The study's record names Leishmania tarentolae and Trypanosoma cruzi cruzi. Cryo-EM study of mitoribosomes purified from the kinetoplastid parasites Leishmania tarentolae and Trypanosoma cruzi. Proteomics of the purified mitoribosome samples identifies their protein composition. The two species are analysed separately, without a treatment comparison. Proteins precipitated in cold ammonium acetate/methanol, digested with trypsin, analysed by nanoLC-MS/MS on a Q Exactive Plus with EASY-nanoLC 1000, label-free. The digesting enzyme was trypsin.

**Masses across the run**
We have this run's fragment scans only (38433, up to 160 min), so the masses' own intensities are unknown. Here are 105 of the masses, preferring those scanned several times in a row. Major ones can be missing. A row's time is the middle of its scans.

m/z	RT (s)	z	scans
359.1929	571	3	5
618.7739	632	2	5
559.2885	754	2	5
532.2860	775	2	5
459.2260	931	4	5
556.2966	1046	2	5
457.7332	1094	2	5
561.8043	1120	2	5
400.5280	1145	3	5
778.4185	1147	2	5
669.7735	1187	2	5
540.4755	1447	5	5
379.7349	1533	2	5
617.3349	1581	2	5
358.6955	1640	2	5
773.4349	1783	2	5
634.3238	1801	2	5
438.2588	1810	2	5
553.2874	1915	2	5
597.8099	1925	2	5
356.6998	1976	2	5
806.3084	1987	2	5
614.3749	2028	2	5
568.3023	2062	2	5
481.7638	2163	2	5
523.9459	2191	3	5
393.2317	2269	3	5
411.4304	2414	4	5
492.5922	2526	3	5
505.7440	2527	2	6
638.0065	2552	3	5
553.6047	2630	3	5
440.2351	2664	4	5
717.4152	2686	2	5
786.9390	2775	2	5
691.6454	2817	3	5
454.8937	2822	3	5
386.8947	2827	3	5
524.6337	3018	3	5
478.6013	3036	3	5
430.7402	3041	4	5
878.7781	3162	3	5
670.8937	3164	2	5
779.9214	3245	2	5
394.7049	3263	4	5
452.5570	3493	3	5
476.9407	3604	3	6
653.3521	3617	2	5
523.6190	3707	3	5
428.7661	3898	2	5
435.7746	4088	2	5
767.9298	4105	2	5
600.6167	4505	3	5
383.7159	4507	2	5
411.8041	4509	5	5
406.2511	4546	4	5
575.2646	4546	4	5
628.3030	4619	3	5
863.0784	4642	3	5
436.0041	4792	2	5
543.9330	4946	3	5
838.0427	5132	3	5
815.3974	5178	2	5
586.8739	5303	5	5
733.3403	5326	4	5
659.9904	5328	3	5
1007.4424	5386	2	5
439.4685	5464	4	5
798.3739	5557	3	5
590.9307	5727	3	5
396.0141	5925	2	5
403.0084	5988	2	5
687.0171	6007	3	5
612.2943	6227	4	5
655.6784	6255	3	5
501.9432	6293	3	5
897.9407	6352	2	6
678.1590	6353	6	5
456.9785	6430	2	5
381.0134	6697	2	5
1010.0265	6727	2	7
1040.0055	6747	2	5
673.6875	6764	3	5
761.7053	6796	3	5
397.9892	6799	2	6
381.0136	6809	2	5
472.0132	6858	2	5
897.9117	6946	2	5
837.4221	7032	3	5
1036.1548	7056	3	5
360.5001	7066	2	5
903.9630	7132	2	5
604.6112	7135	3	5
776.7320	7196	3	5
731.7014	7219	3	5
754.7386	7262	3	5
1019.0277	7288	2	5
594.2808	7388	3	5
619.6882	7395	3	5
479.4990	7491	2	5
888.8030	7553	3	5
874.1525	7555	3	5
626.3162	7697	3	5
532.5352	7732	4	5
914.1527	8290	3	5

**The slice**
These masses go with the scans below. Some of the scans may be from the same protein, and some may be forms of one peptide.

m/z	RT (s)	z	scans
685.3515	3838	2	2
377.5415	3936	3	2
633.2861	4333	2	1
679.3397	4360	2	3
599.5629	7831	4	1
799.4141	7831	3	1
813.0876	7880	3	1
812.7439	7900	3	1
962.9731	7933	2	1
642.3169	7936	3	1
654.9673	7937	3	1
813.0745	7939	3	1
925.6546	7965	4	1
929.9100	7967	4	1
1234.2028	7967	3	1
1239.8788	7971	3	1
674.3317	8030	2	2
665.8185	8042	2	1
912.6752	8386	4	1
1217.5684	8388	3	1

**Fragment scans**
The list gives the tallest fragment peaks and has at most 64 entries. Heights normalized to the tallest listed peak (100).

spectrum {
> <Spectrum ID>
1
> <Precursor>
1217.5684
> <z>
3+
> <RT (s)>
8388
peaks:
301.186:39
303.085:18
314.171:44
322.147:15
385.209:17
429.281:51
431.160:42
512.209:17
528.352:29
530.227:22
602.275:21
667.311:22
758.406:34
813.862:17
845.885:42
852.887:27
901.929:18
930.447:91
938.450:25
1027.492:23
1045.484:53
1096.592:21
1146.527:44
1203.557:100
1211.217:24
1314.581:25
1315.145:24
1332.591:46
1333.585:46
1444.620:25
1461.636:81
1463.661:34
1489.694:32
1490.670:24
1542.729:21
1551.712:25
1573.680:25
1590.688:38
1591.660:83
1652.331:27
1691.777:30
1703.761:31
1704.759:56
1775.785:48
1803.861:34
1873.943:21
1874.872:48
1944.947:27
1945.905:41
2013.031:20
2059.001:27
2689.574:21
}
Annotated peaks: 301.186: y3; 429.281: y4; 528.352: y5; 758.406: y7; 930.447: y9; 1045.484: y10; 1146.527: y11; 1203.557: y12; 602.275: y12++; 1332.591: y13; 1461.636: y14; 1590.688: y15; 1703.761: y16; 1489.694: b13; 901.929: b16++; 1944.947: b18; 1314.581: y13-H2O; 1444.620: y14-NH3; 1573.680: y15-NH3; 431.160: b4-H2O; 530.227: b5-H2O; 1542.729: b14-H2O; 314.171: internal-EIA; 385.209: internal-AELA; 1333.585: y13 13C; 1704.759: y16 13C
Hits:
* ESMTVDDEIARLEAELAALEEEGTDGDDDVKGPK isolated at M+3 (90%)
Source protein: Uncharacterized protein (ECC02_004708, A0A7J6Y5Y5, Trypanosoma cruzi)

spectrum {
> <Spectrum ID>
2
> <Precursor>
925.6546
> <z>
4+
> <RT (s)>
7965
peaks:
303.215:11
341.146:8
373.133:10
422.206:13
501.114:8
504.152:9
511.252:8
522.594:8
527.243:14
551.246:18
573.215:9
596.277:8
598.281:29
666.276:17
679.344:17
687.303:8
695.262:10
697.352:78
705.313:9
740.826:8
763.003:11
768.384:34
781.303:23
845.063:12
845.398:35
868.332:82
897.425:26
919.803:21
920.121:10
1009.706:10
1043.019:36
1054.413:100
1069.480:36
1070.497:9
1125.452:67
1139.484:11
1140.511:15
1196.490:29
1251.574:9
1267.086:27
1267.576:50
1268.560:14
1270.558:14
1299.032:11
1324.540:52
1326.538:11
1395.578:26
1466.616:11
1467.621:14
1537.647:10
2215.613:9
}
Annotated peaks: 422.206: y4; 551.246: y5; 666.276: y6; 781.303: y7; 868.332: y8; 1054.413: y9; 1125.452: y10; 1196.490: y11; 1324.540: y13; 1395.578: y14; 1466.616: y15; 1537.647: y16; 527.243: b6; 598.281: b7; 697.352: b8; 768.384: b9; 897.425: b10; 1069.480: b12; 1140.511: b13; 679.344: b8-H2O; 373.133: internal-AEGD; 511.252: internal-PPSSAA; 1467.621: y15 13C
Hits:
* SPPSSAAVAEGDAEGTAETTGFEAAAGAAAWSDDEGSMK (99%)
Source protein: Uncharacterized protein (ECC02_004708, A0A7J6Y5Y5, Trypanosoma cruzi)

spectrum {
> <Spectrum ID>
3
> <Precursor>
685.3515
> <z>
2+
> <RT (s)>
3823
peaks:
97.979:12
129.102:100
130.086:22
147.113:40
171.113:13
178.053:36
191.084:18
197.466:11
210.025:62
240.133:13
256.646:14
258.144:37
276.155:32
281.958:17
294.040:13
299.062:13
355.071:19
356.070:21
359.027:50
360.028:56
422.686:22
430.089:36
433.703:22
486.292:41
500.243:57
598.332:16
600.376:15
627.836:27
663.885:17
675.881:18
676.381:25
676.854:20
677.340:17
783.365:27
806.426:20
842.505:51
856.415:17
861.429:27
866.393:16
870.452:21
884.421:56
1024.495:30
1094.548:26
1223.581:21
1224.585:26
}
Annotated peaks: 147.113: y1; 276.155: y2; 486.292: y4; 870.452: y8; 627.836: y11++; 500.243: b4; 783.365: b7; 884.421: b8; 1094.548: b10; 1223.581: b11; 129.102: y1-H2O; 130.086: y1-NH3; 258.144: y2-H2O; 866.393: b8-H2O; 433.703: b8-H2O++; 856.415: a8; 1224.585: b11 13C
Hits:
* DRLDGPETPLEK (99%)
Source protein: Uncharacterized protein (ECC02_004708, A0A7J6Y5Y5, Trypanosoma cruzi)

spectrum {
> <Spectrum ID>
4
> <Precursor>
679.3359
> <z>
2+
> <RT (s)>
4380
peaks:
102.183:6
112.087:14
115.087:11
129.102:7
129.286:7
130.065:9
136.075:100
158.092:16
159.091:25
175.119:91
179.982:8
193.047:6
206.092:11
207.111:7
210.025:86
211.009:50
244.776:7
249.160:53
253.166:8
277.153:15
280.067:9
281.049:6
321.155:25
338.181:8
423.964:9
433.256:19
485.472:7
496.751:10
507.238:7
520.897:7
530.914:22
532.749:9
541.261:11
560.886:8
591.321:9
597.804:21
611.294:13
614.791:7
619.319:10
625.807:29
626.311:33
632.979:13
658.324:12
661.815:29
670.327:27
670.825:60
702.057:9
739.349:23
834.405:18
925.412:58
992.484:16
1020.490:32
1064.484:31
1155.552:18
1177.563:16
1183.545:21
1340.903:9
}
Annotated peaks: 175.119: y1; 338.181: y2; 611.294: y4; 739.349: y5; 925.412: y7; 541.261: y8++; 597.804: y9++; 277.153: b2; 433.256: b3; 619.319: b5; 834.405: b7; 1020.490: b8; 1183.545: b9; 158.092: y1-NH3; 321.155: y2-NH3; 507.238: y3-NH3; 1064.484: y8-NH3; 532.749: y8-NH3++; 1177.563: y9-NH3; 249.160: a2; 591.321: a5; 1155.552: a9; 670.327: precursor-H2O++; 670.825: precursor-NH3++; 112.087: imm. R-NH3; 136.075: imm. Y; 159.091: imm. W
Hits:
* YLRGEQSWYR (99%)
Source protein: Uncharacterized protein (ECC02_004708, A0A7J6Y5Y5, Trypanosoma cruzi)

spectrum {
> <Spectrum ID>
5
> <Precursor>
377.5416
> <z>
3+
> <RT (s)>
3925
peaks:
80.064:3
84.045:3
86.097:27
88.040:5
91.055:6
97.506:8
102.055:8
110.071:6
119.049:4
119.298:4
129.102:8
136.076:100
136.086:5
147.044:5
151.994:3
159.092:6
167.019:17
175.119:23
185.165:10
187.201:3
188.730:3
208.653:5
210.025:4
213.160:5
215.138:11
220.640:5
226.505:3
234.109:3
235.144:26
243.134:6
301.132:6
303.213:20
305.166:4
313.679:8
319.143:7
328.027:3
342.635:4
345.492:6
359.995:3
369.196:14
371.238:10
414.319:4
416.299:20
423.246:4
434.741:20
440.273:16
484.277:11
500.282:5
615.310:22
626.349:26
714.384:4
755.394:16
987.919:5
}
Annotated peaks: 175.119: y1; 303.213: y2; 440.273: y3; 220.640: y3++; 626.349: y4; 313.679: y4++; 755.394: y5; 434.741: y6++; 484.277: y7++; 423.246: y3-NH3; 305.166: y4-NH3++; 369.196: y5-H2O++; 235.144: a2; 185.165: internal-VL-CO; 213.160: internal-VL; 215.138: internal-LE-CO; 243.134: internal-LE; 84.045: imm. E-H2O; 86.097: imm. L/I; 102.055: imm. E; 110.071: imm. H; 136.076: imm. Y; 159.092: imm. W
Hits:
* YVLEWHKR (99%)
Source protein: Uncharacterized protein (ECC02_004708, A0A7J6Y5Y5, Trypanosoma cruzi)
Probable co-eluting peptide: RTLEDVLKR (3+), giving 371.238: b3; 416.299: y3; 500.282: b4; 615.310: b5

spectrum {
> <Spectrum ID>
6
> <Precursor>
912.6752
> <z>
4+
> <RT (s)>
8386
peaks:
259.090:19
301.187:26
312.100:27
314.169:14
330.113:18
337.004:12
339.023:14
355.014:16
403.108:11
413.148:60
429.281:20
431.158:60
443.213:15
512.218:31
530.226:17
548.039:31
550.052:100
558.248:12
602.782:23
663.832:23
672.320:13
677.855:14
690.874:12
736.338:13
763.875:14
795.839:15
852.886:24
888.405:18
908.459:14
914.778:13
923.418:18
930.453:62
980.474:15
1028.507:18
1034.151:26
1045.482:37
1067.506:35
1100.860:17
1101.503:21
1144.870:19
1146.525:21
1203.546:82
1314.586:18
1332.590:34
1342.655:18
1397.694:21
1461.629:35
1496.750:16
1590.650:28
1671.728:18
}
Annotated peaks: 301.187: y3; 429.281: y4; 930.453: y9; 1045.482: y10; 1146.525: y11; 1203.546: y12; 1332.590: y13; 1461.629: y14; 795.839: y15++; 923.418: y18++; 1034.151: y29+++; 1100.860: y31+++; 1314.586: y13-H2O; 330.113: b3-H2O; 431.158: b4-H2O; 530.226: b5-H2O; 736.338: b13-H2O++; 259.090: internal-EE; 314.169: internal-EIA; 403.108: internal-DGDD; 443.213: internal-LEAE
Hits:
* ESMTVDDEIARLEAELAALEEEGTDGDDDVKGPK (90%)
Source protein: Uncharacterized protein (ECC02_004708, A0A7J6Y5Y5, Trypanosoma cruzi)

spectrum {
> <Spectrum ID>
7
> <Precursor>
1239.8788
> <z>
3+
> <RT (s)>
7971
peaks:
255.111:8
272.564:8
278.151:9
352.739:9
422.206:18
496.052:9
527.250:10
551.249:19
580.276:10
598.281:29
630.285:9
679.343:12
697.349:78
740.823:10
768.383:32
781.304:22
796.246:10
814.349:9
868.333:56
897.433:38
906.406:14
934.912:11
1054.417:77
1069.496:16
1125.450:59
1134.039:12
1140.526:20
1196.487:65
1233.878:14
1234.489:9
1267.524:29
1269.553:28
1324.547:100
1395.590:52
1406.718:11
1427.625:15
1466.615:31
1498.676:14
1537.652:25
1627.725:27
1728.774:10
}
Annotated peaks: 278.151: y2; 422.206: y4; 551.249: y5; 781.304: y7; 868.333: y8; 527.250: b6; 598.281: b7; 697.349: b8; 768.383: b9; 897.433: b10; 1069.496: b12; 1140.526: b13; 1269.553: b14; 1427.625: b16; 1498.676: b17; 1627.725: b18; 1728.774: b19; 580.276: b7-H2O; 679.343: b8-H2O
Hits:
* SPPSSAAVAEGDAEGTAETTGFEAAAGAAAW[+15.9949]SDDEGSMK isolated at M+2 (85%)
Source protein: Uncharacterized protein (ECC02_004708, A0A7J6Y5Y5, Trypanosoma cruzi)

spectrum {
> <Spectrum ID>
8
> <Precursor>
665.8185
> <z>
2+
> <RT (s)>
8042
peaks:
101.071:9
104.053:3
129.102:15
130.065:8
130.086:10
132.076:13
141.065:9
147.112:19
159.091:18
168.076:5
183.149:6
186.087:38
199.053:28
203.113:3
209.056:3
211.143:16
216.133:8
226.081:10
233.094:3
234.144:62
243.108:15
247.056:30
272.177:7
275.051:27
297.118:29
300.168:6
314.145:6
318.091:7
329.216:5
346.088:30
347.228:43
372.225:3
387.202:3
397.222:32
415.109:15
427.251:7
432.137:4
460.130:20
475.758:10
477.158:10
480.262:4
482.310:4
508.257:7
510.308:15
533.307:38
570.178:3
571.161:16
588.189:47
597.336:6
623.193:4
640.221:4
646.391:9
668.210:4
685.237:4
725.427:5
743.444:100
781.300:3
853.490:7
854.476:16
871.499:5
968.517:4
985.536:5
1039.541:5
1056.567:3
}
Annotated peaks: 147.112: y1; 234.144: y2; 347.228: y3; 533.307: y4; 646.391: y5; 743.444: y6; 372.225: y6++; 871.499: y7; 985.536: y8; 275.051: b2; 346.088: b3; 460.130: b4; 588.189: b5; 685.237: b6; 129.102: y1-H2O; 130.086: y1-NH3; 216.133: y2-H2O; 329.216: y3-H2O; 725.427: y6-H2O; 853.490: y7-H2O; 854.476: y7-NH3; 427.251: y7-H2O++; 968.517: y8-NH3; 570.178: b5-H2O; 571.161: b5-NH3; 668.210: b6-NH3; 781.300: b7-NH3; 247.056: a2; 318.091: a3; 432.137: a4; 183.149: internal-PL-CO; 186.087: internal-AN; 211.143: internal-PL; 243.108: internal-NQ; 272.177: internal-LW-CO; 300.168: internal-LW; 314.145: internal-ANQ; 387.202: internal-WLS; 397.222: internal-PLW; 510.308: internal-PLWL; 597.336: internal-PLWLS; 101.071: imm. Q; 104.053: imm. M; 159.091: imm. W
Hits:
* C[+39.9949]MANQPLWLSK (75%)
Source protein: Uncharacterized protein (ECC02_004708, A0A7J6Y5Y5, Trypanosoma cruzi), if the peptide is right

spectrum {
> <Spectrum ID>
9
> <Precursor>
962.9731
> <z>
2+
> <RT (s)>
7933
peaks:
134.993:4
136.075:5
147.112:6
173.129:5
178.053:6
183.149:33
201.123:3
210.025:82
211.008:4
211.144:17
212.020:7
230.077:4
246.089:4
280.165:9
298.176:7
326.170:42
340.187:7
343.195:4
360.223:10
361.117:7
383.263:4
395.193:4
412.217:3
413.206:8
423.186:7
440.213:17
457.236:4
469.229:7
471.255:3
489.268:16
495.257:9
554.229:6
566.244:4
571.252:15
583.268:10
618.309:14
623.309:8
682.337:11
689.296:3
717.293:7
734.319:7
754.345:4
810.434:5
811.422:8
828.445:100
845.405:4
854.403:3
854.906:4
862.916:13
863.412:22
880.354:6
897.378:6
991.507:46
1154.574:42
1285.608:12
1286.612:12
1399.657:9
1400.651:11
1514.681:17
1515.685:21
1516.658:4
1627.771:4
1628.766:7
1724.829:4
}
Annotated peaks: 147.112: y1; 360.223: y3; 489.268: y4; 618.309: y5; 828.445: y7; 991.507: y8; 1154.574: y9; 1285.608: y10; 1399.657: y11; 1514.681: y12; 1627.771: y13; 1724.829: y14; 862.916: y14++; 201.123: b2; 298.176: b3; 343.195: y3-NH3; 471.255: y4-H2O; 810.434: y7-H2O; 811.422: y7-NH3; 854.403: y14-NH3++; 280.165: b3-H2O; 623.309: b6-NH3; 754.345: b7-NH3; 173.129: a2; 183.149: internal-PL-CO; 211.144: internal-PL; 230.077: internal-DN; 246.089: internal-NM; 326.170: internal-PLD; 340.187: internal-PLE; 361.117: internal-DNM; 440.213: internal-PLDN; 469.229: internal-PLEE; 571.252: internal-PLDNM; 583.268: internal-PLEEN; 682.337: internal-PLEENV; 734.319: internal-PLDNMY; 136.075: imm. Y; 854.906: y14-NH3++ 13C; 863.412: y14++ 13C; 1286.612: y10 13C; 1400.651: y11 13C; 1515.685: y12 13C; 1628.766: y13 13C
Hits:
* LSPLDNMYYPLEENVK (99%)
Source protein: Uncharacterized protein (ECC02_004708, A0A7J6Y5Y5, Trypanosoma cruzi)

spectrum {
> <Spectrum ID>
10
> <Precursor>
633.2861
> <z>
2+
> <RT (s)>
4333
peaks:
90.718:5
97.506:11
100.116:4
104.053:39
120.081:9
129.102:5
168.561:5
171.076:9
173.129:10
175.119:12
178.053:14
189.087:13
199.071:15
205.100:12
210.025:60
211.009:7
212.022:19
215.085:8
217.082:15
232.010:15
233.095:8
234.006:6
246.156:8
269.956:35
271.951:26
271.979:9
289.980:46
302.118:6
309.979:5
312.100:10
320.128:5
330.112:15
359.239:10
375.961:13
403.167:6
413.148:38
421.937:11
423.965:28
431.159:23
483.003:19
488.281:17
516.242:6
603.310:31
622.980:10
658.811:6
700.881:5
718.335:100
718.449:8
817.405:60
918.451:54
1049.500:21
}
Annotated peaks: 175.119: y1; 246.156: y2; 359.239: y3; 488.281: y4; 603.310: y5; 718.335: y6; 817.405: y7; 918.451: y8; 1049.500: y9; 217.082: b2; 516.242: y9-H2O++; 199.071: b2-H2O; 330.112: b3-H2O; 431.159: b4-H2O; 189.087: a2; 320.128: a3; 205.100: internal-MT-CO; 215.085: internal-MT-H2O; 233.095: internal-MT; 104.053: imm. M
Hits:
* ESMTVDDEIAR (99%)
Source protein: Uncharacterized protein (ECC02_004708, A0A7J6Y5Y5, Trypanosoma cruzi)

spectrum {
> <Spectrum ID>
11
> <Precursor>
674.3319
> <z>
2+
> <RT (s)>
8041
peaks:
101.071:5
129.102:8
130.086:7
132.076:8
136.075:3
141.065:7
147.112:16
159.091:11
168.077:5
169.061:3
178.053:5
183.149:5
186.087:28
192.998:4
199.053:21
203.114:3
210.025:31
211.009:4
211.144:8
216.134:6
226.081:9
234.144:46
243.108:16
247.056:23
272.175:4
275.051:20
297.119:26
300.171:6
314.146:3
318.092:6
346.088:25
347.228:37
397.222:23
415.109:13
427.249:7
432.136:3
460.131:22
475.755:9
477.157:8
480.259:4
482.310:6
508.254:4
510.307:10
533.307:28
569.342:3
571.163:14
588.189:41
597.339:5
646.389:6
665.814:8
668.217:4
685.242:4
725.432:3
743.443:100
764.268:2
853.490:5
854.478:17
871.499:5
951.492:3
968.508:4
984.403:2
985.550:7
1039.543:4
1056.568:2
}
Annotated peaks: 147.112: y1; 234.144: y2; 347.228: y3; 533.307: y4; 646.389: y5; 743.443: y6; 871.499: y7; 985.550: y8; 477.157: b4; 129.102: y1-H2O; 130.086: y1-NH3; 216.134: y2-H2O; 725.432: y6-H2O; 853.490: y7-H2O; 854.478: y7-NH3; 427.249: y7-H2O++; 968.508: y8-NH3; 460.131: b4-NH3; 588.189: b5-NH3; 685.242: b6-NH3; 984.403: b8-NH3; 665.814: precursor-NH3++; 183.149: internal-PL-CO; 186.087: internal-AN; 211.144: internal-PL; 243.108: internal-NQ; 272.175: internal-LW-CO; 300.171: internal-LW; 314.146: internal-ANQ; 397.222: internal-PLW; 510.307: internal-PLWL; 597.339: internal-PLWLS; 101.071: imm. Q; 159.091: imm. W
Hits:
* C[+57.0215]MANQPLWLSK (99%)
Source protein: Uncharacterized protein (ECC02_004708, A0A7J6Y5Y5, Trypanosoma cruzi)

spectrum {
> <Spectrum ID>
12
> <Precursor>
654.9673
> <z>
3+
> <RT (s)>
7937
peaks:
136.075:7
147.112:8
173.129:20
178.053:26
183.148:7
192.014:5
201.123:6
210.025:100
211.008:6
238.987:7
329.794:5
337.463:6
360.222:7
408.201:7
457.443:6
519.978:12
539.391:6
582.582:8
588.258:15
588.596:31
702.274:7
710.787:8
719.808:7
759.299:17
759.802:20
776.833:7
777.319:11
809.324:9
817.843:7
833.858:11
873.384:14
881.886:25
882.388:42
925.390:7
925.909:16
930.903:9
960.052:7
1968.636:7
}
Annotated peaks: 147.112: y1; 360.222: y3; 776.833: y12++; 881.886: y14++; 588.258: y14+++; 925.390: y15++; 201.123: b2; 809.324: b7; 873.384: y14-NH3++; 173.129: a2; 136.075: imm. Y; 882.388: y14++ 13C
Hits:
* LSPLDNMYYPLEENVK and a calcium ion in place of two protons (+37.947 Da), position not fixed by the fragments (40%)
Source protein: Uncharacterized protein (ECC02_004708, A0A7J6Y5Y5, Trypanosoma cruzi), if the peptide is right

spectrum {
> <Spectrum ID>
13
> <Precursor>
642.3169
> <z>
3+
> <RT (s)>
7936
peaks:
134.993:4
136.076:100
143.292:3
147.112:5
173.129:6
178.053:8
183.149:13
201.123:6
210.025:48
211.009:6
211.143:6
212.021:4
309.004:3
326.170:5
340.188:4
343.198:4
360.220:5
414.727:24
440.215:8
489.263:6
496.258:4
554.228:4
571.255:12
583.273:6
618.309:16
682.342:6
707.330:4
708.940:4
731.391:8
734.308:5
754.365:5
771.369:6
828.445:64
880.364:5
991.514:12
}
The same neutral mass as scan 9, in a different charge state and at about the same time. Recurring here: scan 9's b2, y1, y3, y4, y5, y7 and y8.
Annotated peaks: 147.112: y1; 360.220: y3; 489.263: y4; 618.309: y5; 731.391: y6; 828.445: y7; 414.727: y7++; 991.514: y8; 496.258: y8++; 201.123: b2; 771.369: b7; 343.198: y3-NH3; 173.129: a2; 183.149: internal-PL-CO; 211.143: internal-PL; 326.170: internal-PLD; 340.188: internal-PLE; 440.215: internal-PLDN; 571.255: internal-PLDNM; 583.273: internal-PLEEN; 682.342: internal-PLEENV; 136.076: imm. Y
Hits:
* LSPLDNMYYPLEENVK (99%)
Source protein: Uncharacterized protein (ECC02_004708, A0A7J6Y5Y5, Trypanosoma cruzi)

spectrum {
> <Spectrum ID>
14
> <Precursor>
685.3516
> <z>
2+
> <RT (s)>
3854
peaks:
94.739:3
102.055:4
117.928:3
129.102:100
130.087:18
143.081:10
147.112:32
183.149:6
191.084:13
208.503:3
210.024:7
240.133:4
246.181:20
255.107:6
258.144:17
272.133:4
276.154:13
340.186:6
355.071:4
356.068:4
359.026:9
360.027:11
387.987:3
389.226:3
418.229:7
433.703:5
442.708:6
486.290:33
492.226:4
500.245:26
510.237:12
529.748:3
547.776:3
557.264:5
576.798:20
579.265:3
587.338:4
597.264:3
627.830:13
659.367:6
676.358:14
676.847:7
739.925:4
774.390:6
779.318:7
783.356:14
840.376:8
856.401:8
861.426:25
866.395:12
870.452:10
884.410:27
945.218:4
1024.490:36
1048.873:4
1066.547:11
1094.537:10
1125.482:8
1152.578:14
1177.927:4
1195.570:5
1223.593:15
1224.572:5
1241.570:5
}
The same precursor as scan 3. Recurring here: that scan's b8, b10, b11, y1, y2, y4, y8 and y11++.
Annotated peaks: 147.112: y1; 276.154: y2; 486.290: y4; 587.338: y5; 870.452: y8; 627.830: y11++; 272.133: b2; 500.245: b4; 557.264: b5; 783.356: b7; 884.410: b8; 442.708: b8++; 1094.537: b10; 547.776: b10++; 1223.593: b11; 129.102: y1-H2O; 130.087: y1-NH3; 258.144: y2-H2O; 255.107: b2-NH3; 866.395: b8-H2O; 433.703: b8-H2O++; 1066.547: a10; 340.186: internal-PLE; 102.055: imm. E
Hits:
* DRLDGPETPLEK (99%)
Source protein: Uncharacterized protein (ECC02_004708, A0A7J6Y5Y5, Trypanosoma cruzi)
Probable co-eluting peptide: SMKYSDQLGDVK (2+), giving 246.181: y2; 418.229: y4; 510.237: b4; 597.264: b5; 659.367: y6; 861.426: y8; 1024.490: y9; 1125.482: b10; 1152.578: y10

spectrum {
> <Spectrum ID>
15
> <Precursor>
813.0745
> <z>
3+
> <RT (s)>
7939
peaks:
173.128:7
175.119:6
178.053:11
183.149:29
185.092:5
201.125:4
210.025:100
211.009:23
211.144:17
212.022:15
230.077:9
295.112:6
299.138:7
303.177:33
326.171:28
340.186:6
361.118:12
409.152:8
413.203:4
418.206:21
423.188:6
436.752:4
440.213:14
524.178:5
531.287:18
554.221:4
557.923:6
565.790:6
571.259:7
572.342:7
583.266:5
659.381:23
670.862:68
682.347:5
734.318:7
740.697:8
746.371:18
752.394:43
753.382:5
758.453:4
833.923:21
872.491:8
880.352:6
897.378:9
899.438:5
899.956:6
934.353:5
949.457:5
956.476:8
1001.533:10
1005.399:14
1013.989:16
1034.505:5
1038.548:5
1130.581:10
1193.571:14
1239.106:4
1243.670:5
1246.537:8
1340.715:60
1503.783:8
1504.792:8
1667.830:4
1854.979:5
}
Compared with scan 9, this peptide measures about 512.27 Da heavier. Recurring here: that scan's b2. Shifted by that mass: that scan's y1 to 659.381 (y6 here), y3 to 872.491 (y8 here), y4 to 1001.533 (y9 here), y5 to 1130.581 (y10 here), y7 to 1340.715 (y12 here).
Annotated peaks: 175.119: y1; 303.177: y3; 418.206: y4; 531.287: y5; 659.381: y6; 758.453: y7; 872.491: y8; 436.752: y8++; 1001.533: y9; 1130.581: y10; 565.790: y10++; 1243.670: y11; 1340.715: y12; 670.862: y12++; 1503.783: y13; 752.394: y13++; 833.923: y14++; 899.438: y15++; 956.476: y16++; 1013.989: y17++; 746.371: y19+++; 201.125: b2; 173.128: a2; 183.149: internal-PL-CO; 185.092: internal-SP; 211.144: internal-PL; 230.077: internal-DN; 295.112: internal-MY; 326.171: internal-PLD; 340.186: internal-PLE; 361.118: internal-DNM; 409.152: internal-NMY; 413.203: internal-SPLD; 440.213: internal-PLDN; 524.178: internal-DNMY; 734.318: internal-PLDNMY; 1504.792: y13 13C
Hits:
* LSPLDNMYYPLEENVKLN[+0.9840]AGR (99%)
Source protein: Uncharacterized protein (ECC02_004708, A0A7J6Y5Y5, Trypanosoma cruzi)

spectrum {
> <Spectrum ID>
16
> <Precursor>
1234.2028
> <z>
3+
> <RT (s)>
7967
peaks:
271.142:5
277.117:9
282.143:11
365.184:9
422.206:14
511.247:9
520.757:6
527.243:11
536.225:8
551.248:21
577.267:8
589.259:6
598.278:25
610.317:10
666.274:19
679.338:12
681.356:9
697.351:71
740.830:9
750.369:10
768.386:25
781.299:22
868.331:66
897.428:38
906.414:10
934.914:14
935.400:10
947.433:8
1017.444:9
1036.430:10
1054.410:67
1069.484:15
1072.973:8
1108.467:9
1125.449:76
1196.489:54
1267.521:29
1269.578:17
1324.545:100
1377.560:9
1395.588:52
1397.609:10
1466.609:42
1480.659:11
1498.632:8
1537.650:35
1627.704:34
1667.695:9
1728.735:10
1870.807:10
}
Annotated peaks: 365.184: y3; 422.206: y4; 551.248: y5; 666.274: y6; 781.299: y7; 868.331: y8; 1054.410: y9; 1125.449: y10; 1196.489: y11; 1267.521: y12; 1324.545: y13; 1395.588: y14; 1466.609: y15; 1537.650: y16; 282.143: b3; 527.243: b6; 598.278: b7; 697.351: b8; 768.386: b9; 897.428: b10; 1069.484: b12; 1627.704: b18; 1728.735: b19; 1377.560: y14-H2O; 679.338: b8-H2O; 750.369: b9-H2O; 1480.659: b17-H2O; 277.117: internal-FE; 511.247: internal-PPSSAA
Hits:
* SPPSSAAVAEGDAEGTAETTGFEAAAGAAAWSDDEGSMK isolated at M+1 (99%)
Source protein: Uncharacterized protein (ECC02_004708, A0A7J6Y5Y5, Trypanosoma cruzi)

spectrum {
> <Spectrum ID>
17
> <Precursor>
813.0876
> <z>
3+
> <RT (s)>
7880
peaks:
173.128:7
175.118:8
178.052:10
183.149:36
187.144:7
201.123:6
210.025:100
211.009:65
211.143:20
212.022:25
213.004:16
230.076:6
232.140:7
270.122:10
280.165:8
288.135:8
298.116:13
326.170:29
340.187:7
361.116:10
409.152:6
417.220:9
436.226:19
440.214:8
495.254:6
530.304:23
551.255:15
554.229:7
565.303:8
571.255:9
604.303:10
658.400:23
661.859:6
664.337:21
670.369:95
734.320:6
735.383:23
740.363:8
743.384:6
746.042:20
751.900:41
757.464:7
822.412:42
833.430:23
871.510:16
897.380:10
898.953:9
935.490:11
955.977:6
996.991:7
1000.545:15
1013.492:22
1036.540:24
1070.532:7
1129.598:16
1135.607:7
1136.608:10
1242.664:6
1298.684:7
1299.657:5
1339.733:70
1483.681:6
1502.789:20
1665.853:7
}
Annotated peaks: 175.118: y1; 232.140: y2; 417.220: y4; 530.304: y5; 658.400: y6; 757.464: y7; 871.510: y8; 1000.545: y9; 1129.598: y10; 565.303: y10++; 1242.664: y11; 1339.733: y12; 670.369: y12++; 1502.789: y13; 751.900: y13++; 1665.853: y14; 833.430: y14++; 898.953: y15++; 955.977: y16++; 1013.492: y17++; 746.042: y19+++; 201.123: b2; 661.859: y12-NH3++; 743.384: y13-NH3++; 280.165: b3-H2O; 173.128: a2; 183.149: internal-PL-CO; 211.143: internal-PL; 230.076: internal-DN; 326.170: internal-PLD; 340.187: internal-PLE; 361.116: internal-DNM; 409.152: internal-NMY; 440.214: internal-PLDN; 571.255: internal-PLDNM; 734.320: internal-PLDNMY
Hits:
* LSPLDNMYYPLEENVKLNAGR isolated at M+1 (90%)
Source protein: Uncharacterized protein (ECC02_004708, A0A7J6Y5Y5, Trypanosoma cruzi)

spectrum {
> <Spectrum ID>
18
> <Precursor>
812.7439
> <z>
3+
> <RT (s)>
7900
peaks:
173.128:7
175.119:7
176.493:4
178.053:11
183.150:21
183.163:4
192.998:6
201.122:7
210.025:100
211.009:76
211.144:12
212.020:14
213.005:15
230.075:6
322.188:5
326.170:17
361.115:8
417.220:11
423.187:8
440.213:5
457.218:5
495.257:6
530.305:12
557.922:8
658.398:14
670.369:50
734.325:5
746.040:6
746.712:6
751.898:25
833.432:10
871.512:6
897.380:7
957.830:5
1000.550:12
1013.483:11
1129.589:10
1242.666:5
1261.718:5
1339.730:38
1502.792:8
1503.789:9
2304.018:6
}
Against scan 15, this peptide measures about 0.99 Da lighter. Shared peaks include that scan's b2 and y1. Moved by the same mass: scan 15's y4 to 417.220, y5 to 530.305, y6 to 658.398, y8 to 871.512, y9 to 1000.550.
Annotated peaks: 175.119: y1; 417.220: y4; 530.305: y5; 658.398: y6; 871.512: y8; 1000.550: y9; 1129.589: y10; 1339.730: y12; 670.369: y12++; 1502.792: y13; 751.898: y13++; 833.432: y14++; 1013.483: y17++; 746.040: y19+++; 201.122: b2; 173.128: a2; 326.170: internal-PLD; 361.115: internal-DNM; 440.213: internal-PLDN; 1503.789: y13 13C
Hits:
* LSPLDNMYYPLEENVKLNAGR (99%)
Source protein: Uncharacterized protein (ECC02_004708, A0A7J6Y5Y5, Trypanosoma cruzi)

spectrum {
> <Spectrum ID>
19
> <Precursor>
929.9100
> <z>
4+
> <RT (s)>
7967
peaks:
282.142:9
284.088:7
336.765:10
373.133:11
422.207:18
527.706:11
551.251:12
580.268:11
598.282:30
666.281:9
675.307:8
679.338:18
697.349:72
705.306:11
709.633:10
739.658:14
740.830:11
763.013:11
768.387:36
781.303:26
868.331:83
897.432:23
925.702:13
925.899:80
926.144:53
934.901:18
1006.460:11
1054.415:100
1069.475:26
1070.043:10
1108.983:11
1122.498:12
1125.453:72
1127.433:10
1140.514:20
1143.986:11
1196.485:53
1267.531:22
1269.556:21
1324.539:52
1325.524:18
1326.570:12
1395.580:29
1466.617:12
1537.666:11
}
Annotated peaks: 422.207: y4; 551.251: y5; 666.281: y6; 781.303: y7; 868.331: y8; 282.142: b3; 598.282: b7; 697.349: b8; 768.387: b9; 897.432: b10; 1069.475: b12; 1140.514: b13; 1269.556: b14; 1326.570: b15; 934.901: y19-H2O++; 580.268: b7-H2O; 679.338: b8-H2O; 1122.498: b13-H2O; 373.133: internal-AEGD
Hits:
* SPPSSAAVAEGDAEGTAETTGFEAAAGAAAW[+15.9949]SDDEGSMK isolated at M+1 (90%)
Source protein: Uncharacterized protein (ECC02_004708, A0A7J6Y5Y5, Trypanosoma cruzi)

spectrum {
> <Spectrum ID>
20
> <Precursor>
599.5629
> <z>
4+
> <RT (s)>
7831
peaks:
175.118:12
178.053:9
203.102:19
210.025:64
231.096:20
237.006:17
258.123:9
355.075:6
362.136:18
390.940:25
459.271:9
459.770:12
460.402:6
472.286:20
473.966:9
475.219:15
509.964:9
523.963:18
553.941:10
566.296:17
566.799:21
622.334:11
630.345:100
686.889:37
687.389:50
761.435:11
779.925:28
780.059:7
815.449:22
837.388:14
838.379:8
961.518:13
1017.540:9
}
Annotated peaks: 761.435: y6; 459.271: y7++; 630.345: y11++; 686.889: y12++; 779.925: y13++; 815.449: y14++; 1017.540: y17++; 231.096: b2; 362.136: b3; 475.219: b4; 837.388: b7; 203.102: a2; 258.123: internal-AW; 687.389: y12++ 13C
Hits:
* TEMLYQAWLGGLDRPYTRPK (90%)
Source protein: Uncharacterized protein (ECC02_004708, A0A7J6Y5Y5, Trypanosoma cruzi)

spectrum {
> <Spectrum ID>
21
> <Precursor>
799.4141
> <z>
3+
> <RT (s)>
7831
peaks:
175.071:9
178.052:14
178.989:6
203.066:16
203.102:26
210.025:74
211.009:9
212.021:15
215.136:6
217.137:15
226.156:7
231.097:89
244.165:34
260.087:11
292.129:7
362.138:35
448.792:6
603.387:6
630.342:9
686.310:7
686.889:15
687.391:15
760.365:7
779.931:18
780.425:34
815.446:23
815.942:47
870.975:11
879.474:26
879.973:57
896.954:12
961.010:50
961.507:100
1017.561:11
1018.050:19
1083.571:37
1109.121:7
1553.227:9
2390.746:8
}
Annotated peaks: 244.165: y2; 630.342: y11++; 686.889: y12++; 779.931: y13++; 815.446: y14++; 879.474: y15++; 961.010: y16++; 1017.561: y17++; 231.097: b2; 362.138: b3; 226.156: y2-H2O; 870.975: y15-NH3++; 203.102: a2; 687.391: y12++ 13C; 815.942: y14++ 13C; 879.973: y15++ 13C; 961.507: y16++ 13C
Hits:
* TEMLYQAWLGGLDRPYTRPK isolated at M+1 (85%)
Source protein: Uncharacterized protein (ECC02_004708, A0A7J6Y5Y5, Trypanosoma cruzi)

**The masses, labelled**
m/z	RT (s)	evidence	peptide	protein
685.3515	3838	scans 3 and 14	DRLDGPETPLEK	Uncharacterized protein (A0A7J6Y5Y5)
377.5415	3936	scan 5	YVLEWHKR	Uncharacterized protein (A0A7J6Y5Y5)
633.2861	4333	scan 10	ESMTVDDEIAR	Uncharacterized protein (A0A7J6Y5Y5)
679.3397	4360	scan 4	YLRGEQSWYR	Uncharacterized protein (A0A7J6Y5Y5)
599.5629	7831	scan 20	TEMLYQAWLGGLDRPYTRPK	Uncharacterized protein (A0A7J6Y5Y5)
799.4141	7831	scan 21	TEMLYQAWLGGLDRPYTRPK isolated at M+1	Uncharacterized protein (A0A7J6Y5Y5)
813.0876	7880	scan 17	LSPLDNMYYPLEENVKLNAGR isolated at M+1	Uncharacterized protein (A0A7J6Y5Y5)
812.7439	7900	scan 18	LSPLDNMYYPLEENVKLNAGR	Uncharacterized protein (A0A7J6Y5Y5)
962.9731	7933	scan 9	LSPLDNMYYPLEENVK	Uncharacterized protein (A0A7J6Y5Y5)
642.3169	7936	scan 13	LSPLDNMYYPLEENVK	Uncharacterized protein (A0A7J6Y5Y5)
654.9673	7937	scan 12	LSPLDNMYYPLEENVK + a calcium ion in place of two protons (+37.947 Da) (site open) (only a guess)	Uncharacterized protein (A0A7J6Y5Y5), if the peptide is right
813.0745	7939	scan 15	LSPLDNMYYPLEENVKLN[+0.9840]AGR	Uncharacterized protein (A0A7J6Y5Y5)
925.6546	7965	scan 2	SPPSSAAVAEGDAEGTAETTGFEAAAGAAAWSDDEGSMK	Uncharacterized protein (A0A7J6Y5Y5)
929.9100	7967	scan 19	SPPSSAAVAEGDAEGTAETTGFEAAAGAAAW[+15.9949]SDDEGSMK isolated at M+1	Uncharacterized protein (A0A7J6Y5Y5)
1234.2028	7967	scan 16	SPPSSAAVAEGDAEGTAETTGFEAAAGAAAWSDDEGSMK isolated at M+1	Uncharacterized protein (A0A7J6Y5Y5)
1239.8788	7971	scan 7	SPPSSAAVAEGDAEGTAETTGFEAAAGAAAW[+15.9949]SDDEGSMK isolated at M+2	Uncharacterized protein (A0A7J6Y5Y5)
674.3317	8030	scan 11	C[+57.0215]MANQPLWLSK	Uncharacterized protein (A0A7J6Y5Y5)
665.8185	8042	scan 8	C[+39.9949]MANQPLWLSK (uncertain)	Uncharacterized protein (A0A7J6Y5Y5), if the peptide is right
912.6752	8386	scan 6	ESMTVDDEIARLEAELAALEEEGTDGDDDVKGPK	Uncharacterized protein (A0A7J6Y5Y5)
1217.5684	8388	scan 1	ESMTVDDEIARLEAELAALEEEGTDGDDDVKGPK isolated at M+3	Uncharacterized protein (A0A7J6Y5Y5)

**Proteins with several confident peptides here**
- Scans 1, 2, 3, 4, 5, 6, 7, 9, 10, 11, 13, 14, 15, 16, 17, 18, 19, 20 and 21: 10 peptides of Uncharacterized protein (ECC02_004708, A0A7J6Y5Y5, Trypanosoma cruzi). These scans cover residues 43-73, 81-100, 189-258 and 264-297 of its 299 residues. Scans 8 and 12 may belong here too.